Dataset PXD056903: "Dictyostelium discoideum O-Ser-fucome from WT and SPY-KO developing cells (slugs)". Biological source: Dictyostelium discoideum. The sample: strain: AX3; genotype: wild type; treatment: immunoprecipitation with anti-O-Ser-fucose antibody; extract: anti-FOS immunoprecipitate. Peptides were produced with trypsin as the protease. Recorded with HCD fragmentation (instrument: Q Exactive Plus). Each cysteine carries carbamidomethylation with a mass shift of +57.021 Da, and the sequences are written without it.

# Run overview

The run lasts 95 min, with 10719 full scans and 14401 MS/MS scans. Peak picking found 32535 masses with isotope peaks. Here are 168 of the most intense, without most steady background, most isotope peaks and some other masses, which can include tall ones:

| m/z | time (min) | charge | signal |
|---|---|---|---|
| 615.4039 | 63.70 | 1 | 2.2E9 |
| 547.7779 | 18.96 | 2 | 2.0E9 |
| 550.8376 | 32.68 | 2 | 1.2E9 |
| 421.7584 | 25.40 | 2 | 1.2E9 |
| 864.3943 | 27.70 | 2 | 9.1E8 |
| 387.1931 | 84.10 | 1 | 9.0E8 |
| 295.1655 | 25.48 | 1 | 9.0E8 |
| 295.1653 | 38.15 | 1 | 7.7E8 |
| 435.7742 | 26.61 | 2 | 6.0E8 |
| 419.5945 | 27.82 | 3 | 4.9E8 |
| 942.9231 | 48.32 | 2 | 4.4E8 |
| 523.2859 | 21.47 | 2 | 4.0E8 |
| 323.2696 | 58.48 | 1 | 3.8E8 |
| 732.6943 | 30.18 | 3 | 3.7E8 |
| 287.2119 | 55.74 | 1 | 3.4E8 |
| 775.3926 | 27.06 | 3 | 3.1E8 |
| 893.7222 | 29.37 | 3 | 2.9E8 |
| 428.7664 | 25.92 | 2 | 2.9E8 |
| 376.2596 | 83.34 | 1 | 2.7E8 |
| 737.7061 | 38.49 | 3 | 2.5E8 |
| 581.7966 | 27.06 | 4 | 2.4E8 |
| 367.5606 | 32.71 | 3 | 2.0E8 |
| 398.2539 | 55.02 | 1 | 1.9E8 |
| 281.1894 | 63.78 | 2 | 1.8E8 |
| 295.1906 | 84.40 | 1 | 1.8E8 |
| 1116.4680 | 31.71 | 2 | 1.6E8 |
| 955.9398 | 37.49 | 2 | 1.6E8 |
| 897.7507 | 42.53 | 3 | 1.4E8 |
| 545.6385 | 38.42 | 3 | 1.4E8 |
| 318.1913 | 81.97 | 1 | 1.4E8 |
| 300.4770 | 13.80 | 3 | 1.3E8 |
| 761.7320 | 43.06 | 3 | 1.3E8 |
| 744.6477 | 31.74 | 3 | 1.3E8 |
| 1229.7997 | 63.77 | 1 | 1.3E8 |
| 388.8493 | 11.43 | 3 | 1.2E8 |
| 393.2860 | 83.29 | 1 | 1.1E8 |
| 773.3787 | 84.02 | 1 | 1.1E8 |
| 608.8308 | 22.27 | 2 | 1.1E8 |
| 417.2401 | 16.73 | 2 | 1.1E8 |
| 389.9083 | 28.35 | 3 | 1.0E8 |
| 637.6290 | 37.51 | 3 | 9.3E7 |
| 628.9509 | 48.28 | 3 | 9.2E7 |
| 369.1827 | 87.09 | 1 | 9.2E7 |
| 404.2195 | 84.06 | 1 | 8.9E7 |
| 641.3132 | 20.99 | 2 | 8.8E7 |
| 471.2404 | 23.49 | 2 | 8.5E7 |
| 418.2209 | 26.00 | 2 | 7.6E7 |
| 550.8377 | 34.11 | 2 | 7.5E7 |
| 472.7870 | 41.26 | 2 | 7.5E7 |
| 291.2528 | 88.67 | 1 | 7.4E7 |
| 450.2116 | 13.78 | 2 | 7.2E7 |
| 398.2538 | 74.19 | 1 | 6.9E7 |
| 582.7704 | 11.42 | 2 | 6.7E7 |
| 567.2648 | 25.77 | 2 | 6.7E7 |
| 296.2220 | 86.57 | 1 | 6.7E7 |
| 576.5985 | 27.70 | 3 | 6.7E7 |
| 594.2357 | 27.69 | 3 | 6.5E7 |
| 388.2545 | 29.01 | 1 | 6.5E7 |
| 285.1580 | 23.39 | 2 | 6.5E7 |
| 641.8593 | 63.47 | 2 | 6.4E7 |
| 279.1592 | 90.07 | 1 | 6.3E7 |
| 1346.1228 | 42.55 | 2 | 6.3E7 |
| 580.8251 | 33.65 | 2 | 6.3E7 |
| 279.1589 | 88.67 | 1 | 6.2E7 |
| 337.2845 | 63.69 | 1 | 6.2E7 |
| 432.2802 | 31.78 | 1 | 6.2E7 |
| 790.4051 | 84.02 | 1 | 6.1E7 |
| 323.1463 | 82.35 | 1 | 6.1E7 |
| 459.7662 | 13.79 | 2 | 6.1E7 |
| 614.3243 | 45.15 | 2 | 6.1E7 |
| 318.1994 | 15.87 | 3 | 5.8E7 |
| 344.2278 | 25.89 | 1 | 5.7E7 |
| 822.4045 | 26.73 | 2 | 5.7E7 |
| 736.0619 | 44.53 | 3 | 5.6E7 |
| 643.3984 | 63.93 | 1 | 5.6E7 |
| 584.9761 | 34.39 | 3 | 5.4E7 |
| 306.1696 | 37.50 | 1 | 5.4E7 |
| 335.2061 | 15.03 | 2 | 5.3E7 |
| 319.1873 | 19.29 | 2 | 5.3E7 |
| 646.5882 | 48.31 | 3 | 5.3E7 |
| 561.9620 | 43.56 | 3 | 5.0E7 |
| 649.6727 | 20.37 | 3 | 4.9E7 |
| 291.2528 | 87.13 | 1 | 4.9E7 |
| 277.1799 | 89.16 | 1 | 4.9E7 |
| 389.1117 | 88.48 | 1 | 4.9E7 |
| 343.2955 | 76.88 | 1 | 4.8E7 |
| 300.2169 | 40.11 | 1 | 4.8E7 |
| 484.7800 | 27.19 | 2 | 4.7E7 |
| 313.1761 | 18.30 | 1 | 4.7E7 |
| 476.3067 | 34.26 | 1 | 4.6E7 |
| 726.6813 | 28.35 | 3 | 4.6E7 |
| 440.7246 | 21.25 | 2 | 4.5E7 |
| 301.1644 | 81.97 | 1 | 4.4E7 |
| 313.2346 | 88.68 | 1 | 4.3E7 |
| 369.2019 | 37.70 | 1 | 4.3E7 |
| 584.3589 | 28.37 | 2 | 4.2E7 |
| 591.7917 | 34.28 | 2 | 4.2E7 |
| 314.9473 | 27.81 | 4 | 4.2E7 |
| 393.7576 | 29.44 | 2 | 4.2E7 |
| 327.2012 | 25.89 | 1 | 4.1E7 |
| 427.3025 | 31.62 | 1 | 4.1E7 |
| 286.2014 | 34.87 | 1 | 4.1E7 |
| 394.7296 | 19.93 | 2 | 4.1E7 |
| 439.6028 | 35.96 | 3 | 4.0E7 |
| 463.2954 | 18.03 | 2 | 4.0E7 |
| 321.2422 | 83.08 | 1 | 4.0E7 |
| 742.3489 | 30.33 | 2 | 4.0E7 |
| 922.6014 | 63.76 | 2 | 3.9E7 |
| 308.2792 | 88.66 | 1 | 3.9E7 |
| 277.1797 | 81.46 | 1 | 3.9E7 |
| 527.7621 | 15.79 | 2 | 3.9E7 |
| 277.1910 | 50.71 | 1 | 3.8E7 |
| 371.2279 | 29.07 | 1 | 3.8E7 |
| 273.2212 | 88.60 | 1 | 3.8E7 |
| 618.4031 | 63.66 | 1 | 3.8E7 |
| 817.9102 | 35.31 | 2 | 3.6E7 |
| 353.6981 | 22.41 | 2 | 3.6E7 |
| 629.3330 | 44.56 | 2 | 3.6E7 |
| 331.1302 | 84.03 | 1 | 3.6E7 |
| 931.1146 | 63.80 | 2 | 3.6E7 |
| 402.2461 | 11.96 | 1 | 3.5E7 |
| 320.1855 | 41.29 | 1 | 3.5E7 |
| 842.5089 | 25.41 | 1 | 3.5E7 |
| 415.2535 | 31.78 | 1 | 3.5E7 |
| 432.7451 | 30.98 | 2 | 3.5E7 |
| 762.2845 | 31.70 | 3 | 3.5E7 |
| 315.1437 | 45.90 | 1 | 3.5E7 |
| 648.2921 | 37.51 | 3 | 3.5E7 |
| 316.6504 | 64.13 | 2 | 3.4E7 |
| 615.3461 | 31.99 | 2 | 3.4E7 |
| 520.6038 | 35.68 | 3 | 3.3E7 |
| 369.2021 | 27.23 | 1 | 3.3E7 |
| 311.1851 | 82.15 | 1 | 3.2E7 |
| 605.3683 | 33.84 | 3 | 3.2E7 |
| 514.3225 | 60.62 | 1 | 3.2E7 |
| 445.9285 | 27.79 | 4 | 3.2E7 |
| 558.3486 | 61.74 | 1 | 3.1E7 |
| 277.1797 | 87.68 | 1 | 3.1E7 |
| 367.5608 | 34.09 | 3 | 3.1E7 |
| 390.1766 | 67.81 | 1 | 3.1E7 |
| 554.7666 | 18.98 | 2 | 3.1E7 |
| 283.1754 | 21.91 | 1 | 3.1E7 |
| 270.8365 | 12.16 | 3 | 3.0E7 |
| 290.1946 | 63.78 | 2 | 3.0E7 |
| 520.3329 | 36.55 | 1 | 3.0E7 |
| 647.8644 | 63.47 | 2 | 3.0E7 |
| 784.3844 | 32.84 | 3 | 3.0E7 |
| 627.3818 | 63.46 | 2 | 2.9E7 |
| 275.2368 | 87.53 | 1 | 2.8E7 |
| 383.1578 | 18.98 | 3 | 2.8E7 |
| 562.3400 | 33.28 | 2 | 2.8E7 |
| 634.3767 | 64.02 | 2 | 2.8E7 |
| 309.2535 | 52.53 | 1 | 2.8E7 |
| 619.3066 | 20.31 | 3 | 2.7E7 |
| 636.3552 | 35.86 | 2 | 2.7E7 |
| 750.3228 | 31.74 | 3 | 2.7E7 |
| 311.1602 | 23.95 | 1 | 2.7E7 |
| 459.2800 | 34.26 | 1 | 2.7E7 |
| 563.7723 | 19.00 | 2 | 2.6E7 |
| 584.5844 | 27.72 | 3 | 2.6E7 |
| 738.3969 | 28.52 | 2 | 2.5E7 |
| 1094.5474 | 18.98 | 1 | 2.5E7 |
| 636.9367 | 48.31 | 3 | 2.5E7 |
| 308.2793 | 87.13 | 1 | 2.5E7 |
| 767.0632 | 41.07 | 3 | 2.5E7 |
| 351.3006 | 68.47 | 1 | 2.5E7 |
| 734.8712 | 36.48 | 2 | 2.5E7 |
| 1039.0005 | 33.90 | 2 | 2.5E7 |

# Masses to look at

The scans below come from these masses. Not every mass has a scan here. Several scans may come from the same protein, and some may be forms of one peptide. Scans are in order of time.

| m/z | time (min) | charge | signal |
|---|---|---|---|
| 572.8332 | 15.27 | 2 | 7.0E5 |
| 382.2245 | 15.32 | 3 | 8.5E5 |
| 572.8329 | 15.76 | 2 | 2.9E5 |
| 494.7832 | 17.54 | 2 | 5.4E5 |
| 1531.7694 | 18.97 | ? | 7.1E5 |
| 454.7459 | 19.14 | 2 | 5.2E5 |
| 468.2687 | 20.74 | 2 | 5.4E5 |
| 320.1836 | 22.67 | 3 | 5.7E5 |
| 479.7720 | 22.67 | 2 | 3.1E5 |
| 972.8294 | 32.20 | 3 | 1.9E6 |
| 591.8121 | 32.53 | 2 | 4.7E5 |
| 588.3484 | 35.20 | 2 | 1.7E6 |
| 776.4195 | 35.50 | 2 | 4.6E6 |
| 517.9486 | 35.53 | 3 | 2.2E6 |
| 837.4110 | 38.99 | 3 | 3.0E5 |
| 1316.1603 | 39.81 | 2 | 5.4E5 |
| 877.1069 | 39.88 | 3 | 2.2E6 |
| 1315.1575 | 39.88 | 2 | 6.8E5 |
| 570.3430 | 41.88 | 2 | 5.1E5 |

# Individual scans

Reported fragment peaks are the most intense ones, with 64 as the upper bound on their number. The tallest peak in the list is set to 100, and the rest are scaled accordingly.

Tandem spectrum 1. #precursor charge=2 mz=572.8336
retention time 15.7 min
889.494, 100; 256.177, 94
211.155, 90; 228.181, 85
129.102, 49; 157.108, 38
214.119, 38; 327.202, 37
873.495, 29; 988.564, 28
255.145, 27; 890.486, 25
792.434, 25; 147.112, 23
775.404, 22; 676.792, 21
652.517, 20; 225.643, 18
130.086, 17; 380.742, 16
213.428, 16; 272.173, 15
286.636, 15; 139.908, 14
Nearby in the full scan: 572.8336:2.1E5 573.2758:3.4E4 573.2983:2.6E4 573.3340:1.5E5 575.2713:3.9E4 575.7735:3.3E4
Possible peptides: {"RVPPPPTQPR": "90%"}
Labelled peaks: 157.108 y1-H2O, 228.181 a2, 255.145 y2-NH3, 256.177 b2, 272.173 y2, 775.404 y7-NH3, 792.434 y7, 873.495 b8, 889.494 y8, 988.564 y9

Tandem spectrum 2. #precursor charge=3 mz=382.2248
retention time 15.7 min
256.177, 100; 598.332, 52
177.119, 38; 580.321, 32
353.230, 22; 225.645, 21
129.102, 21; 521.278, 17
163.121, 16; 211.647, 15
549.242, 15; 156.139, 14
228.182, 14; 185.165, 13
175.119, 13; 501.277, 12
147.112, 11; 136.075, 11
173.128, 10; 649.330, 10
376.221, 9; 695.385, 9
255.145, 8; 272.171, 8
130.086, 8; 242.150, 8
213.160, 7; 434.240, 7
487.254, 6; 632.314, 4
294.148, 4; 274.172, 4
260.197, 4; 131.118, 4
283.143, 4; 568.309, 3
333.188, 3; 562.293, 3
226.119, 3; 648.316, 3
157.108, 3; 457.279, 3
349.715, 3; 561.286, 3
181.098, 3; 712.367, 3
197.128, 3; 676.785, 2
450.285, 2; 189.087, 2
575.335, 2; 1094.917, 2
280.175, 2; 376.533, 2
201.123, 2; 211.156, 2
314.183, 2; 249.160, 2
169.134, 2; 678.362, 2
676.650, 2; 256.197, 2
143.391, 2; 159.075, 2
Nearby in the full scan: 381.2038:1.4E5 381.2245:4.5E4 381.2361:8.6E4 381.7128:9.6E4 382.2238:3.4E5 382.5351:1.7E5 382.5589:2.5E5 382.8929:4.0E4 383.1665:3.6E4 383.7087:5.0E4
Possible peptides: {"RVPPPPTQPR": "99%"}
Labelled peaks: 157.108 y1-H2O, 169.134 internal-VP-CO, 175.119 y1, 177.119 b3 2+, 197.128 internal-VP, 225.645 b4 2+, 226.119 internal-QP, 228.182 a2, 255.145 y2-NH3, 256.177 b2, 272.171 y2, 274.172 b5 2+, 314.183 b6-NH3 2+, 353.230 b3, 376.221 precursor-H2O 3+, 450.285 b4, 501.277 y4, 580.321 y5-H2O, 598.332 y5, 678.362 y6-NH3, 695.385 y6

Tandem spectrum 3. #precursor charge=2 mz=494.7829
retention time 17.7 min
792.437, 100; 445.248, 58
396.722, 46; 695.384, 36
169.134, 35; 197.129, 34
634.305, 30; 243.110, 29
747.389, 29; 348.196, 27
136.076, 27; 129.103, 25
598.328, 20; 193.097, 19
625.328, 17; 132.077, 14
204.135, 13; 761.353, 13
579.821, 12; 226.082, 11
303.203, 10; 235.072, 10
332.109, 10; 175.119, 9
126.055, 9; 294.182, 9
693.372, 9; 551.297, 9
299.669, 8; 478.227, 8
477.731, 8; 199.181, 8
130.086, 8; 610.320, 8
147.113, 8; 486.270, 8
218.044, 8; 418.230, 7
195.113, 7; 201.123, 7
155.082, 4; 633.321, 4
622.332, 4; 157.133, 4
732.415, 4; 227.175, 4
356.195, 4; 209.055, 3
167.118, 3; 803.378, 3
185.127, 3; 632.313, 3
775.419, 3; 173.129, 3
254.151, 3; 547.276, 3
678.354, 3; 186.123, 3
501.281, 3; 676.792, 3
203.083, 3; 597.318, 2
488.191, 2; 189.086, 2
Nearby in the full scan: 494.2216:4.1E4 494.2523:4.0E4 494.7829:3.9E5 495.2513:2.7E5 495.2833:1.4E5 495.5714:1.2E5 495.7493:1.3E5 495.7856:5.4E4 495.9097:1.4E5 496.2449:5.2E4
Relative to scan 2, this peptide measures about 156.10 Da lighter. The peaks in common include scan 2's y1, y4, y5 and y6. Shifted by that mass: that scan's b3 to 197.129 (b2 here), b4 to 294.182 (b3 here).
Possible peptides: {"VPPPPTQPR": "95%"}
Labelled peaks: 167.118 internal-PP-CO, 169.134 a2, 175.119 y1, 195.113 internal-PP, 197.129 b2, 294.182 b3, 299.669 y5 2+, 348.196 y6 2+, 396.722 y7 2+, 445.248 y8 2+, 486.270 precursor-NH3 2+, 501.281 y4, 598.328 y5, 678.354 y6-NH3, 695.384 y6, 792.437 y7

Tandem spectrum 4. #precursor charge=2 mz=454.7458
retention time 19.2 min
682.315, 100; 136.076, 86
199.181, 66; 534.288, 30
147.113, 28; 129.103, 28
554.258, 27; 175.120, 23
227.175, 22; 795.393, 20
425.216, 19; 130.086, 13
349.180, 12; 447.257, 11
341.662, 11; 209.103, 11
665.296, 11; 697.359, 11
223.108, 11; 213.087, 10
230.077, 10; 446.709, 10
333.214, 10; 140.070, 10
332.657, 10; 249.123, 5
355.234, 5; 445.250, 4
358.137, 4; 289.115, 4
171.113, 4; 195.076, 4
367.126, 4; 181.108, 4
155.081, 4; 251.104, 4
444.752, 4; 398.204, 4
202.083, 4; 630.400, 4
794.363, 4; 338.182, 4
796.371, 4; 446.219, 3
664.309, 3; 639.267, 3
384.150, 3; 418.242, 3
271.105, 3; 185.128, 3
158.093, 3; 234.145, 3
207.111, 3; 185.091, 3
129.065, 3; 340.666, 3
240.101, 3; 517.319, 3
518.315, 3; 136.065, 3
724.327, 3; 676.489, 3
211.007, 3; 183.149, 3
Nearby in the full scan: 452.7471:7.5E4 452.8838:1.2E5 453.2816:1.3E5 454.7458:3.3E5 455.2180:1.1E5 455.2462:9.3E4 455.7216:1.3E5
Possible peptides: {"IIQESYR": "99%"}
Labelled peaks: 136.076 immonium Y, 158.093 y1-NH3, 175.120 y1, 199.181 a2, 223.108 internal-SY-CO, 227.175 b2, 251.104 internal-SY, 332.657 y5-H2O 2+, 338.182 y2, 341.662 y5 2+, 355.234 b3, 398.204 y6 2+, 425.216 y3, 554.258 y4, 664.309 y5-H2O, 665.296 y5-NH3, 682.315 y5, 795.393 y6

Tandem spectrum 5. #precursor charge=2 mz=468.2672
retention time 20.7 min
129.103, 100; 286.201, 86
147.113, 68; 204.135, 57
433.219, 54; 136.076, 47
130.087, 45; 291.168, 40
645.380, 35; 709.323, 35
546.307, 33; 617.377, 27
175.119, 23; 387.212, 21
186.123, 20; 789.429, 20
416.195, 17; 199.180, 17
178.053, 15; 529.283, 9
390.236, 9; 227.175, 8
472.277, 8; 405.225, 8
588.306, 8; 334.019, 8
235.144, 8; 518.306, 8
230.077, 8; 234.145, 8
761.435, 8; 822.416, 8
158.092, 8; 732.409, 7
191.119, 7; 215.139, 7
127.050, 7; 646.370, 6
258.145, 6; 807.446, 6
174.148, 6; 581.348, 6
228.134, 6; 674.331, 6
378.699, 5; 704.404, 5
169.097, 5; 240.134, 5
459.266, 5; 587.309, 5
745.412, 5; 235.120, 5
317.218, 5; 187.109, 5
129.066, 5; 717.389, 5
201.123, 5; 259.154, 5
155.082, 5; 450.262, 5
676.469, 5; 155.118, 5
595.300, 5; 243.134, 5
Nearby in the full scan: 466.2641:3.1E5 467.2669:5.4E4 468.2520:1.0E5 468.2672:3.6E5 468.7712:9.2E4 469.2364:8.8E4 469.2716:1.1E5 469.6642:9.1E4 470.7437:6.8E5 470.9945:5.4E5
Possible peptides: {"RFEIVSGK": "95%"}
Labelled peaks: 129.103 y1-H2O, 130.087 y1-NH3, 147.113 y1, 186.123 y2-H2O, 187.109 y2-NH3, 204.135 y2, 291.168 y3, 390.236 y4, 405.225 a3, 416.195 b3-NH3, 433.219 b3, 459.266 precursor-H2O 2+, 529.283 b4-NH3, 546.307 b4, 617.377 a5, 645.380 b5, 732.409 b6, 761.435 a7, 789.429 b7

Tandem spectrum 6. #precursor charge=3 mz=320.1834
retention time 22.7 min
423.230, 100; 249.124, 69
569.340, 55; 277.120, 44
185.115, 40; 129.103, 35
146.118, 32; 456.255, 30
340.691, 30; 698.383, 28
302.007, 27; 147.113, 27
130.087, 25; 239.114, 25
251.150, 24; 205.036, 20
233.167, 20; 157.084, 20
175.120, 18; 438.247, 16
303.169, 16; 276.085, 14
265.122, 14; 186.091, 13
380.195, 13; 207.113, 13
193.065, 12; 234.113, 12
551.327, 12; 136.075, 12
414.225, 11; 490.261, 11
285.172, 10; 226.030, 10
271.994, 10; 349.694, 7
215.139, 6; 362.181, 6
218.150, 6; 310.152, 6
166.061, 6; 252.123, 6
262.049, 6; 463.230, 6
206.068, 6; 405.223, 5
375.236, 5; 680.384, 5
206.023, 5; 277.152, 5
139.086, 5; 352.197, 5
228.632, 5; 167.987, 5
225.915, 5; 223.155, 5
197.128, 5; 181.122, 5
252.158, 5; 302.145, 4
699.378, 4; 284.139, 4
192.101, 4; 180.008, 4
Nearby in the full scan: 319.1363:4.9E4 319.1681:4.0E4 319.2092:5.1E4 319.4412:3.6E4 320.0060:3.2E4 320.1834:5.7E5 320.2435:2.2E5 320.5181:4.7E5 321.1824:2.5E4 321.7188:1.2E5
Possible peptides: {"IFEIHTAK": "99%"}
Labelled peaks: 129.103 y1-H2O, 130.087 y1-NH3, 147.113 y1, 218.150 y2, 228.632 y4 2+, 233.167 a2, 285.172 y5 2+, 310.152 internal-HTA, 340.691 y6-H2O 2+, 349.694 y6 2+, 352.197 internal-IHT, 362.181 internal-EIH-H2O, 380.195 internal-EIH, 414.225 y7-H2O 2+, 423.230 y7 2+, 438.247 y4-H2O, 456.255 y4, 551.327 y5-H2O, 569.340 y5, 698.383 y6

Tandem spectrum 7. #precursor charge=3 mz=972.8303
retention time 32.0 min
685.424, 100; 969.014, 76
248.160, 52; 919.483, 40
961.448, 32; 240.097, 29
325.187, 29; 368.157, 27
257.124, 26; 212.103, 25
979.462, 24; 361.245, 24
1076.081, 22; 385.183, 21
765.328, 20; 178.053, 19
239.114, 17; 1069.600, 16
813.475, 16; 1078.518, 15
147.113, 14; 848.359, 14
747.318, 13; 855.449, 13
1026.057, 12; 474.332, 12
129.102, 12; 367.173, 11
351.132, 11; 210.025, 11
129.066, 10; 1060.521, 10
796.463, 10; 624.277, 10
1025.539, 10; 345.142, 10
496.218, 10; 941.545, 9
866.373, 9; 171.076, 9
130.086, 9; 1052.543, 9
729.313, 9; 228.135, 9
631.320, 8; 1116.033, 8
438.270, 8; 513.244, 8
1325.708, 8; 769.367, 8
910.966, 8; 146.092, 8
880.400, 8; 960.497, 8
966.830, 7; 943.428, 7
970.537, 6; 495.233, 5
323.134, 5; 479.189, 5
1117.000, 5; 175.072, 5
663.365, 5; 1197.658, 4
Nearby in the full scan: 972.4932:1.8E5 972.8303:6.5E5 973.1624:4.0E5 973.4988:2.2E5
Possible peptides: {"SSSTSSEVTIVQQQQQQQQQPNLITK picked at isotope +1": "99%"}
Labelled peaks: 129.102 y1-H2O, 130.086 y1-NH3, 147.113 y1, 175.072 b2, 212.103 internal-PN, 228.135 internal-VQ, 248.160 y2, 257.124 internal-QQ, 325.187 internal-PNL, 345.142 b4-H2O, 361.245 y3, 385.183 internal-QQQ, 438.270 internal-PNLI, 474.332 y4, 513.244 internal-QQQQ, 663.365 y11 2+, 685.424 y6, 747.318 b8-H2O, 765.328 b8, 796.463 y7-NH3, 813.475 y7, 848.359 b9-H2O, 855.449 y14 2+, 866.373 b9, 910.966 y15-NH3 2+, 919.483 y15 2+, 941.545 y8, 960.497 y16-NH3 2+, 961.448 b10-H2O, 966.830 precursor-NH3 3+, 969.014 y16 2+, 979.462 b10, 1025.539 y17 2+, 1060.521 b11-H2O, 1069.600 y9, 1076.081 y18 2+, 1078.518 b11, 1197.658 y10, 1325.708 y11

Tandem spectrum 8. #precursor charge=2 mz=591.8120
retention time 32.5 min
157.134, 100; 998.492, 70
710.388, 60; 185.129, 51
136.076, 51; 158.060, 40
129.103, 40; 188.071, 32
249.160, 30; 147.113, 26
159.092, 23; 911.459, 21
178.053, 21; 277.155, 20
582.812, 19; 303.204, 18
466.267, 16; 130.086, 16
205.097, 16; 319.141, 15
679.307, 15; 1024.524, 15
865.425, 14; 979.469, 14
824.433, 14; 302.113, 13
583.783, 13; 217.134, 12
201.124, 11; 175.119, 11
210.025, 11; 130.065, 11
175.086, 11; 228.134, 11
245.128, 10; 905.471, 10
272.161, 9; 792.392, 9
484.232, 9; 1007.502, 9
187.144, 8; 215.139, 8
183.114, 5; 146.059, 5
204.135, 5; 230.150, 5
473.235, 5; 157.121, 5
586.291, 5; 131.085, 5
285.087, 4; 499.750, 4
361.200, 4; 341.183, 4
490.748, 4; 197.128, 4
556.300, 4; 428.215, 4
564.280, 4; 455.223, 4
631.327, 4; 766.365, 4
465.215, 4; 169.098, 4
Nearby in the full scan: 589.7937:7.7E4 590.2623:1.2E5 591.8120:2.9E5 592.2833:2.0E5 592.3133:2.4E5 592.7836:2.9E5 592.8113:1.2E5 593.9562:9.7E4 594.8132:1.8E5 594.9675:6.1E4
Possible peptides: {"ALSSNPFYGVK": "99%"}
Labelled peaks: 129.103 y1-H2O, 130.086 y1-NH3, 136.076 immonium Y, 147.113 y1, 157.134 a2, 183.114 internal-LS-H2O, 185.129 b2, 201.124 internal-LS, 217.134 internal-PF-CO, 245.128 internal-PF, 272.161 b3, 303.204 y3, 341.183 b4-H2O, 455.223 b5-H2O, 465.215 internal-PFYG, 466.267 y4, 473.235 b5, 490.748 y9-H2O 2+, 499.750 y9 2+, 556.300 y10 2+, 564.280 internal-PFYGV, 582.812 precursor-H2O 2+, 710.388 y6, 824.433 y7, 911.459 y8, 998.492 y9

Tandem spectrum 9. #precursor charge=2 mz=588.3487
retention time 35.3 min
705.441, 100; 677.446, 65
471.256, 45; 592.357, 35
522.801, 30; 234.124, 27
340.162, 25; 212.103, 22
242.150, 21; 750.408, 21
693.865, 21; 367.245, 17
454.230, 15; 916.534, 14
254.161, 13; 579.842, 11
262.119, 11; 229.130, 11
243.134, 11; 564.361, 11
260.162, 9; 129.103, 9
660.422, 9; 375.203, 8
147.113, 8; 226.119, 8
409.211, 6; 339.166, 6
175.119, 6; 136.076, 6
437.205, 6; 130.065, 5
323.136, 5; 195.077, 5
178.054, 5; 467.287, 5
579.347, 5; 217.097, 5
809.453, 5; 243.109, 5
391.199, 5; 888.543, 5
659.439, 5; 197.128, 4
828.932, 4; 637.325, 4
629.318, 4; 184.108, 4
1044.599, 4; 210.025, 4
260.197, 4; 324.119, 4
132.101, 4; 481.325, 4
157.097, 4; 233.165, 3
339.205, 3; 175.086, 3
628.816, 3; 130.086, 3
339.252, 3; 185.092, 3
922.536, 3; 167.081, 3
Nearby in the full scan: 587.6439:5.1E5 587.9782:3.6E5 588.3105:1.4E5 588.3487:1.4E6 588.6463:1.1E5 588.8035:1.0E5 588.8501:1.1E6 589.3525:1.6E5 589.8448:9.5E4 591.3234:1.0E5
Possible peptides: {"RPLPQIPNQL": "99%"}
Labelled peaks: 132.101 y1, 184.108 internal-PN-CO, 212.103 internal-PN, 226.119 internal-PQ, 242.150 y2-H2O, 243.109 internal-NQ, 243.134 y2-NH3, 254.161 b2, 260.162 y2, 339.205 internal-LPQ, 339.252 a3, 340.162 internal-PNQ, 367.245 b3, 454.230 y4-NH3, 471.256 y4, 522.801 b9 2+, 564.361 a5, 579.347 precursor-H2O 2+, 592.357 b5, 677.446 a6, 705.441 b6, 809.453 y7, 888.543 a8, 916.534 b8, 922.536 y8, 1044.599 b9

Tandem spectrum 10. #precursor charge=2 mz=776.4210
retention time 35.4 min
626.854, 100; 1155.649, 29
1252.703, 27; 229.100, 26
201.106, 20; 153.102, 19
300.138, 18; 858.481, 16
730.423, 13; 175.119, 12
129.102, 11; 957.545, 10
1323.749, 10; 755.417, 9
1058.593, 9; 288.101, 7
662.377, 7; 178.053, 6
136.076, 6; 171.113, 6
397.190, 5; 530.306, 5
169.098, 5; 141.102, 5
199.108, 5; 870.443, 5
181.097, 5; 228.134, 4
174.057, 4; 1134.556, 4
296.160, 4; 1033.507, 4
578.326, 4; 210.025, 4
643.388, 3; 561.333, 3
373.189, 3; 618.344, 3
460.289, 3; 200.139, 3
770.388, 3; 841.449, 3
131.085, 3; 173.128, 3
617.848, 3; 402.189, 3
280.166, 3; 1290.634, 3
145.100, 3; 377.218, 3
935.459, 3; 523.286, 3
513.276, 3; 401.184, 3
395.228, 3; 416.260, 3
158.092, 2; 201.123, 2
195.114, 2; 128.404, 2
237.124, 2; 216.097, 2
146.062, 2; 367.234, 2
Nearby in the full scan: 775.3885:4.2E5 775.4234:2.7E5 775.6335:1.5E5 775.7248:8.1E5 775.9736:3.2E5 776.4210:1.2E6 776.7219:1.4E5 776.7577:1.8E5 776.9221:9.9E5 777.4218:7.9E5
Possible peptides: {"PMAPPTVQSINQLR": "99%"}
Labelled peaks: 141.102 internal-AP-CO, 158.092 y1-NH3, 169.098 internal-AP, 171.113 internal-PT-CO, 173.128 internal-TV-CO, 175.119 y1, 181.097 internal-PT-H2O, 195.114 internal-PP, 199.108 internal-PT, 200.139 internal-VQ-CO, 201.106 a2, 201.123 internal-TV, 216.097 internal-QS, 228.134 internal-VQ, 229.100 b2, 296.160 internal-PPT, 300.138 b3, 395.228 internal-PPTV, 397.190 b4, 416.260 y3, 513.276 y4-NH3, 523.286 internal-PPTVQ, 530.306 y4, 578.326 y10 2+, 617.848 y11-H2O 2+, 618.344 y11-NH3 2+, 626.854 y11 2+, 643.388 y5, 662.377 y12 2+, 730.423 y6, 841.449 y7-NH3, 858.481 y7, 957.545 y8, 1058.593 y9, 1155.649 y10, 1252.703 y11, 1323.749 y12

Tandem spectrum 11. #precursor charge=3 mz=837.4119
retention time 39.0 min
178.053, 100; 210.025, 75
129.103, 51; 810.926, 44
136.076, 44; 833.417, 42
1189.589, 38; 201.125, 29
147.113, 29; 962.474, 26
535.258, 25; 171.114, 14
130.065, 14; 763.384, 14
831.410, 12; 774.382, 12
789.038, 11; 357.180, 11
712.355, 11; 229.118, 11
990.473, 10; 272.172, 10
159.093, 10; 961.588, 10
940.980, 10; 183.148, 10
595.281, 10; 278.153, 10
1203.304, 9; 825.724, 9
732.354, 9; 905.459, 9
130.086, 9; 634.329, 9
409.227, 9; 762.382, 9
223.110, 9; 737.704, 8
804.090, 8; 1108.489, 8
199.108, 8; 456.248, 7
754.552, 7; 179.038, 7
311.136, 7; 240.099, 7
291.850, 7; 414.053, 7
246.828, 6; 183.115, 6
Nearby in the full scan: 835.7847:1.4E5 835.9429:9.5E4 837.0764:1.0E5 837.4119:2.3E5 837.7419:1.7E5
Possible peptides: {"VEKAPTESYSDIGGLEAQVQEMK picked at isotope +1": "90%"}
Labelled peaks: 129.103 y1-H2O, 130.086 y1-NH3, 136.076 immonium Y, 147.113 y1, 201.125 a2, 229.118 b2, 278.153 y2, 357.180 internal-VQE, 535.258 y4, 634.329 y5, 762.382 y6, 763.384 y6 M+1, 774.382 b15 2+, 833.417 y7, 1189.589 y11

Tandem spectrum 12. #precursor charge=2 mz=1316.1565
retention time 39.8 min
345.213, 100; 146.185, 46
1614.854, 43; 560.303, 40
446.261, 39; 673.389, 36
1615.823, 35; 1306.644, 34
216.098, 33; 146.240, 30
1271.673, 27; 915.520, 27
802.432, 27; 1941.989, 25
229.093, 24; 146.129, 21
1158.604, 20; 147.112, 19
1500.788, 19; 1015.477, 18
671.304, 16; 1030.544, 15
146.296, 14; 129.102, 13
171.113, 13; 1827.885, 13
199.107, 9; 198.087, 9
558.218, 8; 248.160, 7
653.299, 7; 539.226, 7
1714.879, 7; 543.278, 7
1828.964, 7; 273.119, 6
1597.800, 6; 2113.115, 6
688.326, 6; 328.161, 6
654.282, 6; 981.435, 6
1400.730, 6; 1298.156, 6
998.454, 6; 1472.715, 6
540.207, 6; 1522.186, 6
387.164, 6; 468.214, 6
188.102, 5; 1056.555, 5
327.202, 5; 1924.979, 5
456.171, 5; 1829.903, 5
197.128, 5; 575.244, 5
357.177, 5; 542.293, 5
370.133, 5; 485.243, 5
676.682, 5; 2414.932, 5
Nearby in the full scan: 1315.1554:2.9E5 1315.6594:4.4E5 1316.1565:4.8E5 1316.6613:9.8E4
Possible peptides: {"STNTNGINNVNTQLQDLEINTPTK picked at isotope +2": "98%"}
Labelled peaks: 129.102 y1-H2O, 147.112 y1, 171.113 internal-GI, 188.102 internal-TN-CO, 198.087 internal-TN-H2O, 199.107 internal-TP, 216.098 internal-TN, 229.093 internal-NN, 248.160 y2, 273.119 internal-TNG, 327.202 y3-H2O, 328.161 internal-NNV, 345.213 y3, 357.177 internal-LQD, 387.164 internal-NTNG, 446.261 y4, 542.293 y5-H2O, 543.278 y5-NH3, 558.218 b6-NH3, 560.303 y5, 575.244 b6, 671.304 b7-NH3, 673.389 y6, 688.326 b7, 802.432 y7, 915.520 y8, 998.454 b10-NH3, 1015.477 b10, 1030.544 y9, 1056.555 y19 2+, 1158.604 y10, 1271.673 y11, 1306.644 precursor-NH3 2+, 1500.788 y13, 1597.800 y14-NH3, 1614.854 y14, 1827.885 b17, 1924.979 y17-NH3, 1941.989 y17

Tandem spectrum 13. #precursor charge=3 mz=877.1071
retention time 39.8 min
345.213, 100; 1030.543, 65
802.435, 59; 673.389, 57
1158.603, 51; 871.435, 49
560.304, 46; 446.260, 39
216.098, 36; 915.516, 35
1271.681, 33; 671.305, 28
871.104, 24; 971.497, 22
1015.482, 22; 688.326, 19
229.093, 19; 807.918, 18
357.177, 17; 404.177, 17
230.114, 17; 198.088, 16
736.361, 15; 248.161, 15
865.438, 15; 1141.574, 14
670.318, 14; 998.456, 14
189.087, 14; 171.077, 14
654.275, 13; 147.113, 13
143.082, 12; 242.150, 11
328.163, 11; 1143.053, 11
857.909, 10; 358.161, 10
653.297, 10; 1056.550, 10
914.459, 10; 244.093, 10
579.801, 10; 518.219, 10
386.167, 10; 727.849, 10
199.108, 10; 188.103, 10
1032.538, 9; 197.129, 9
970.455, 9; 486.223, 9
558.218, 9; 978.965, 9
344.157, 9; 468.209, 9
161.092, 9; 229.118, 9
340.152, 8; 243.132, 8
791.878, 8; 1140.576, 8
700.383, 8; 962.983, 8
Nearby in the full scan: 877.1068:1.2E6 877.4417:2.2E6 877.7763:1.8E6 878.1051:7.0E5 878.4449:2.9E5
Possible peptides: {"STNTNGINNVNTQLQDLEINTPTK": "99%"}
Labelled peaks: 147.113 y1, 161.092 a2, 171.077 b2-H2O, 188.103 internal-TN-CO, 189.087 b2, 198.088 internal-TN-H2O, 199.108 internal-TP, 216.098 internal-TN, 229.093 internal-NN, 229.118 internal-DL, 230.114 internal-TQ, 242.150 internal-QL, 243.132 internal-LE, 244.093 internal-QD, 248.161 y2, 328.163 internal-NNV, 340.152 internal-DLE-H2O, 344.157 internal-NTQ, 345.213 y3, 357.177 internal-LQD, 358.161 internal-DLE, 386.167 b4-H2O, 404.177 b4, 446.260 y4, 486.223 internal-QDLE, 518.219 b5, 558.218 b6-NH3, 560.304 y5, 579.801 y10 2+, 670.318 b7-H2O, 671.305 b7-NH3, 673.389 y6, 688.326 b7, 700.383 y12 2+, 802.435 y7, 807.918 y14 2+, 871.104 precursor-H2O 3+, 871.435 precursor-NH3 3+, 915.516 y8, 962.983 y17-NH3 2+, 971.497 y17 2+, 998.456 b10-NH3, 1015.482 b10, 1030.543 y9, 1056.550 y19 2+, 1141.574 y10-NH3, 1158.603 y10, 1271.681 y11

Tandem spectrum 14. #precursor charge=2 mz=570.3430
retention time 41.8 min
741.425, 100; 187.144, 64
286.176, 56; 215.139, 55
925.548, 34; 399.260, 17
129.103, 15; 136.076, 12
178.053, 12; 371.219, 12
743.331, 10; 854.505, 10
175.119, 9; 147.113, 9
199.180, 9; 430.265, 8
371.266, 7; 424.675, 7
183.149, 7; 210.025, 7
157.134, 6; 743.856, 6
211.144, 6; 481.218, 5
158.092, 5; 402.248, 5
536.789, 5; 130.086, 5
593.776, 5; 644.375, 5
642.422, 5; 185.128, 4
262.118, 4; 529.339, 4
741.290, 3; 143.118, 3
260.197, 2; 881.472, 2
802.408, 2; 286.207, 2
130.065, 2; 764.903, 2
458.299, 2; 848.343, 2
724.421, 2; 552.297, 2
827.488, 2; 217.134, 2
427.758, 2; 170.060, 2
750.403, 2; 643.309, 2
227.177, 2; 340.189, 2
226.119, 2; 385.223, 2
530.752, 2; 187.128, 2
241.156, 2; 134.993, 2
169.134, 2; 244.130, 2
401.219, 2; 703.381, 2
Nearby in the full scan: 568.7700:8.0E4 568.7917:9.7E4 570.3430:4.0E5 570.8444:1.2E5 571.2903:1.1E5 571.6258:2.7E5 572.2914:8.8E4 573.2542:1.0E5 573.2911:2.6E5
Possible peptides: {"TLALPLENLR": "99%"}
Labelled peaks: 157.134 internal-LA-CO, 158.092 y1-NH3, 175.119 y1, 183.149 internal-LP-CO, 185.128 internal-LA, 187.144 a2, 211.144 internal-LP, 215.139 b2, 286.176 b3, 340.189 internal-PLE, 371.219 y6 2+, 371.266 a4, 385.223 y3-NH3, 399.260 b4, 402.248 y3, 427.758 y7 2+, 644.375 y5, 741.425 y6, 854.505 y7, 925.548 y8
Apparently also in the isolation window: NHGHSNSGGLVGSVFNAIVPSVK (4+), giving 147.113 y1, 430.265 y4, 529.339 y5, 642.422 y6, 848.343 b9

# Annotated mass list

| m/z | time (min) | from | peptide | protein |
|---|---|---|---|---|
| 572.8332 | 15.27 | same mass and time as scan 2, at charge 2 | RVPPPPTQPR | gxcX |
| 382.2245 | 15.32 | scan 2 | RVPPPPTQPR | gxcX |
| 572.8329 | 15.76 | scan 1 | RVPPPPTQPR | gxcX |
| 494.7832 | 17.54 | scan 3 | VPPPPTQPR | gxcX |
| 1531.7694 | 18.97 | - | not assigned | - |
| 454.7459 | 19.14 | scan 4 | IIQESYR | Uncharacterized protein (Q54UV0) |
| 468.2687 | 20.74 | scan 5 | RFEIVSGK | nap1 |
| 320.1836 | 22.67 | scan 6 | IFEIHTAK | psmC1 |
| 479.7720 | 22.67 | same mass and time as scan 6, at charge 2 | IFEIHTAK | psmC1 |
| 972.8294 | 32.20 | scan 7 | SSSTSSEVTIVQQQQQQQQQPNLITK picked at isotope +1 | gxcX |
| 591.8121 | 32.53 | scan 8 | ALSSNPFYGVK | Uncharacterized protein (Q54UV0) |
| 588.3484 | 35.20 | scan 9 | RPLPQIPNQL | gxcX |
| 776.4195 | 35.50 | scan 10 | PMAPPTVQSINQLR | gxcX |
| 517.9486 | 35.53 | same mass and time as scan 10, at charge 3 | PMAPPTVQSINQLR | gxcX |
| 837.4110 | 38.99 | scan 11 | VEKAPTESYSDIGGLEAQVQEMK picked at isotope +1 | psmC1 |
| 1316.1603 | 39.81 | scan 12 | STNTNGINNVNTQLQDLEINTPTK picked at isotope +2 | gxcX |
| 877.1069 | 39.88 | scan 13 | STNTNGINNVNTQLQDLEINTPTK | gxcX |
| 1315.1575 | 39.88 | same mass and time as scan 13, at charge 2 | STNTNGINNVNTQLQDLEINTPTK | gxcX |
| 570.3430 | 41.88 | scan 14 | TLALPLENLR | Uncharacterized protein (Q54UV0) |

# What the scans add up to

- Scans 1, 2, 3, 7, 9, 10, 12 and 13: 6 peptides of Pleckstrin domain-containing protein (gxcX, Q86HN1). These scans cover residues 976-985, 1034-1071, 1089-1114 and 1156-1165 of its 1165 residues.
- Scans 4, 8 and 14: 3 peptides of Uncharacterized protein (DDB_G0280801, Q54UV0). These scans cover residues 495-504 and 1177-1194 of its 1254 residues.
- Scans 6 and 11: 2 peptides of 26S proteasome regulatory subunit 4 homolog (psmC1, Q55BV5). These scans cover residues 175-197 and 363-370 of its 439 residues.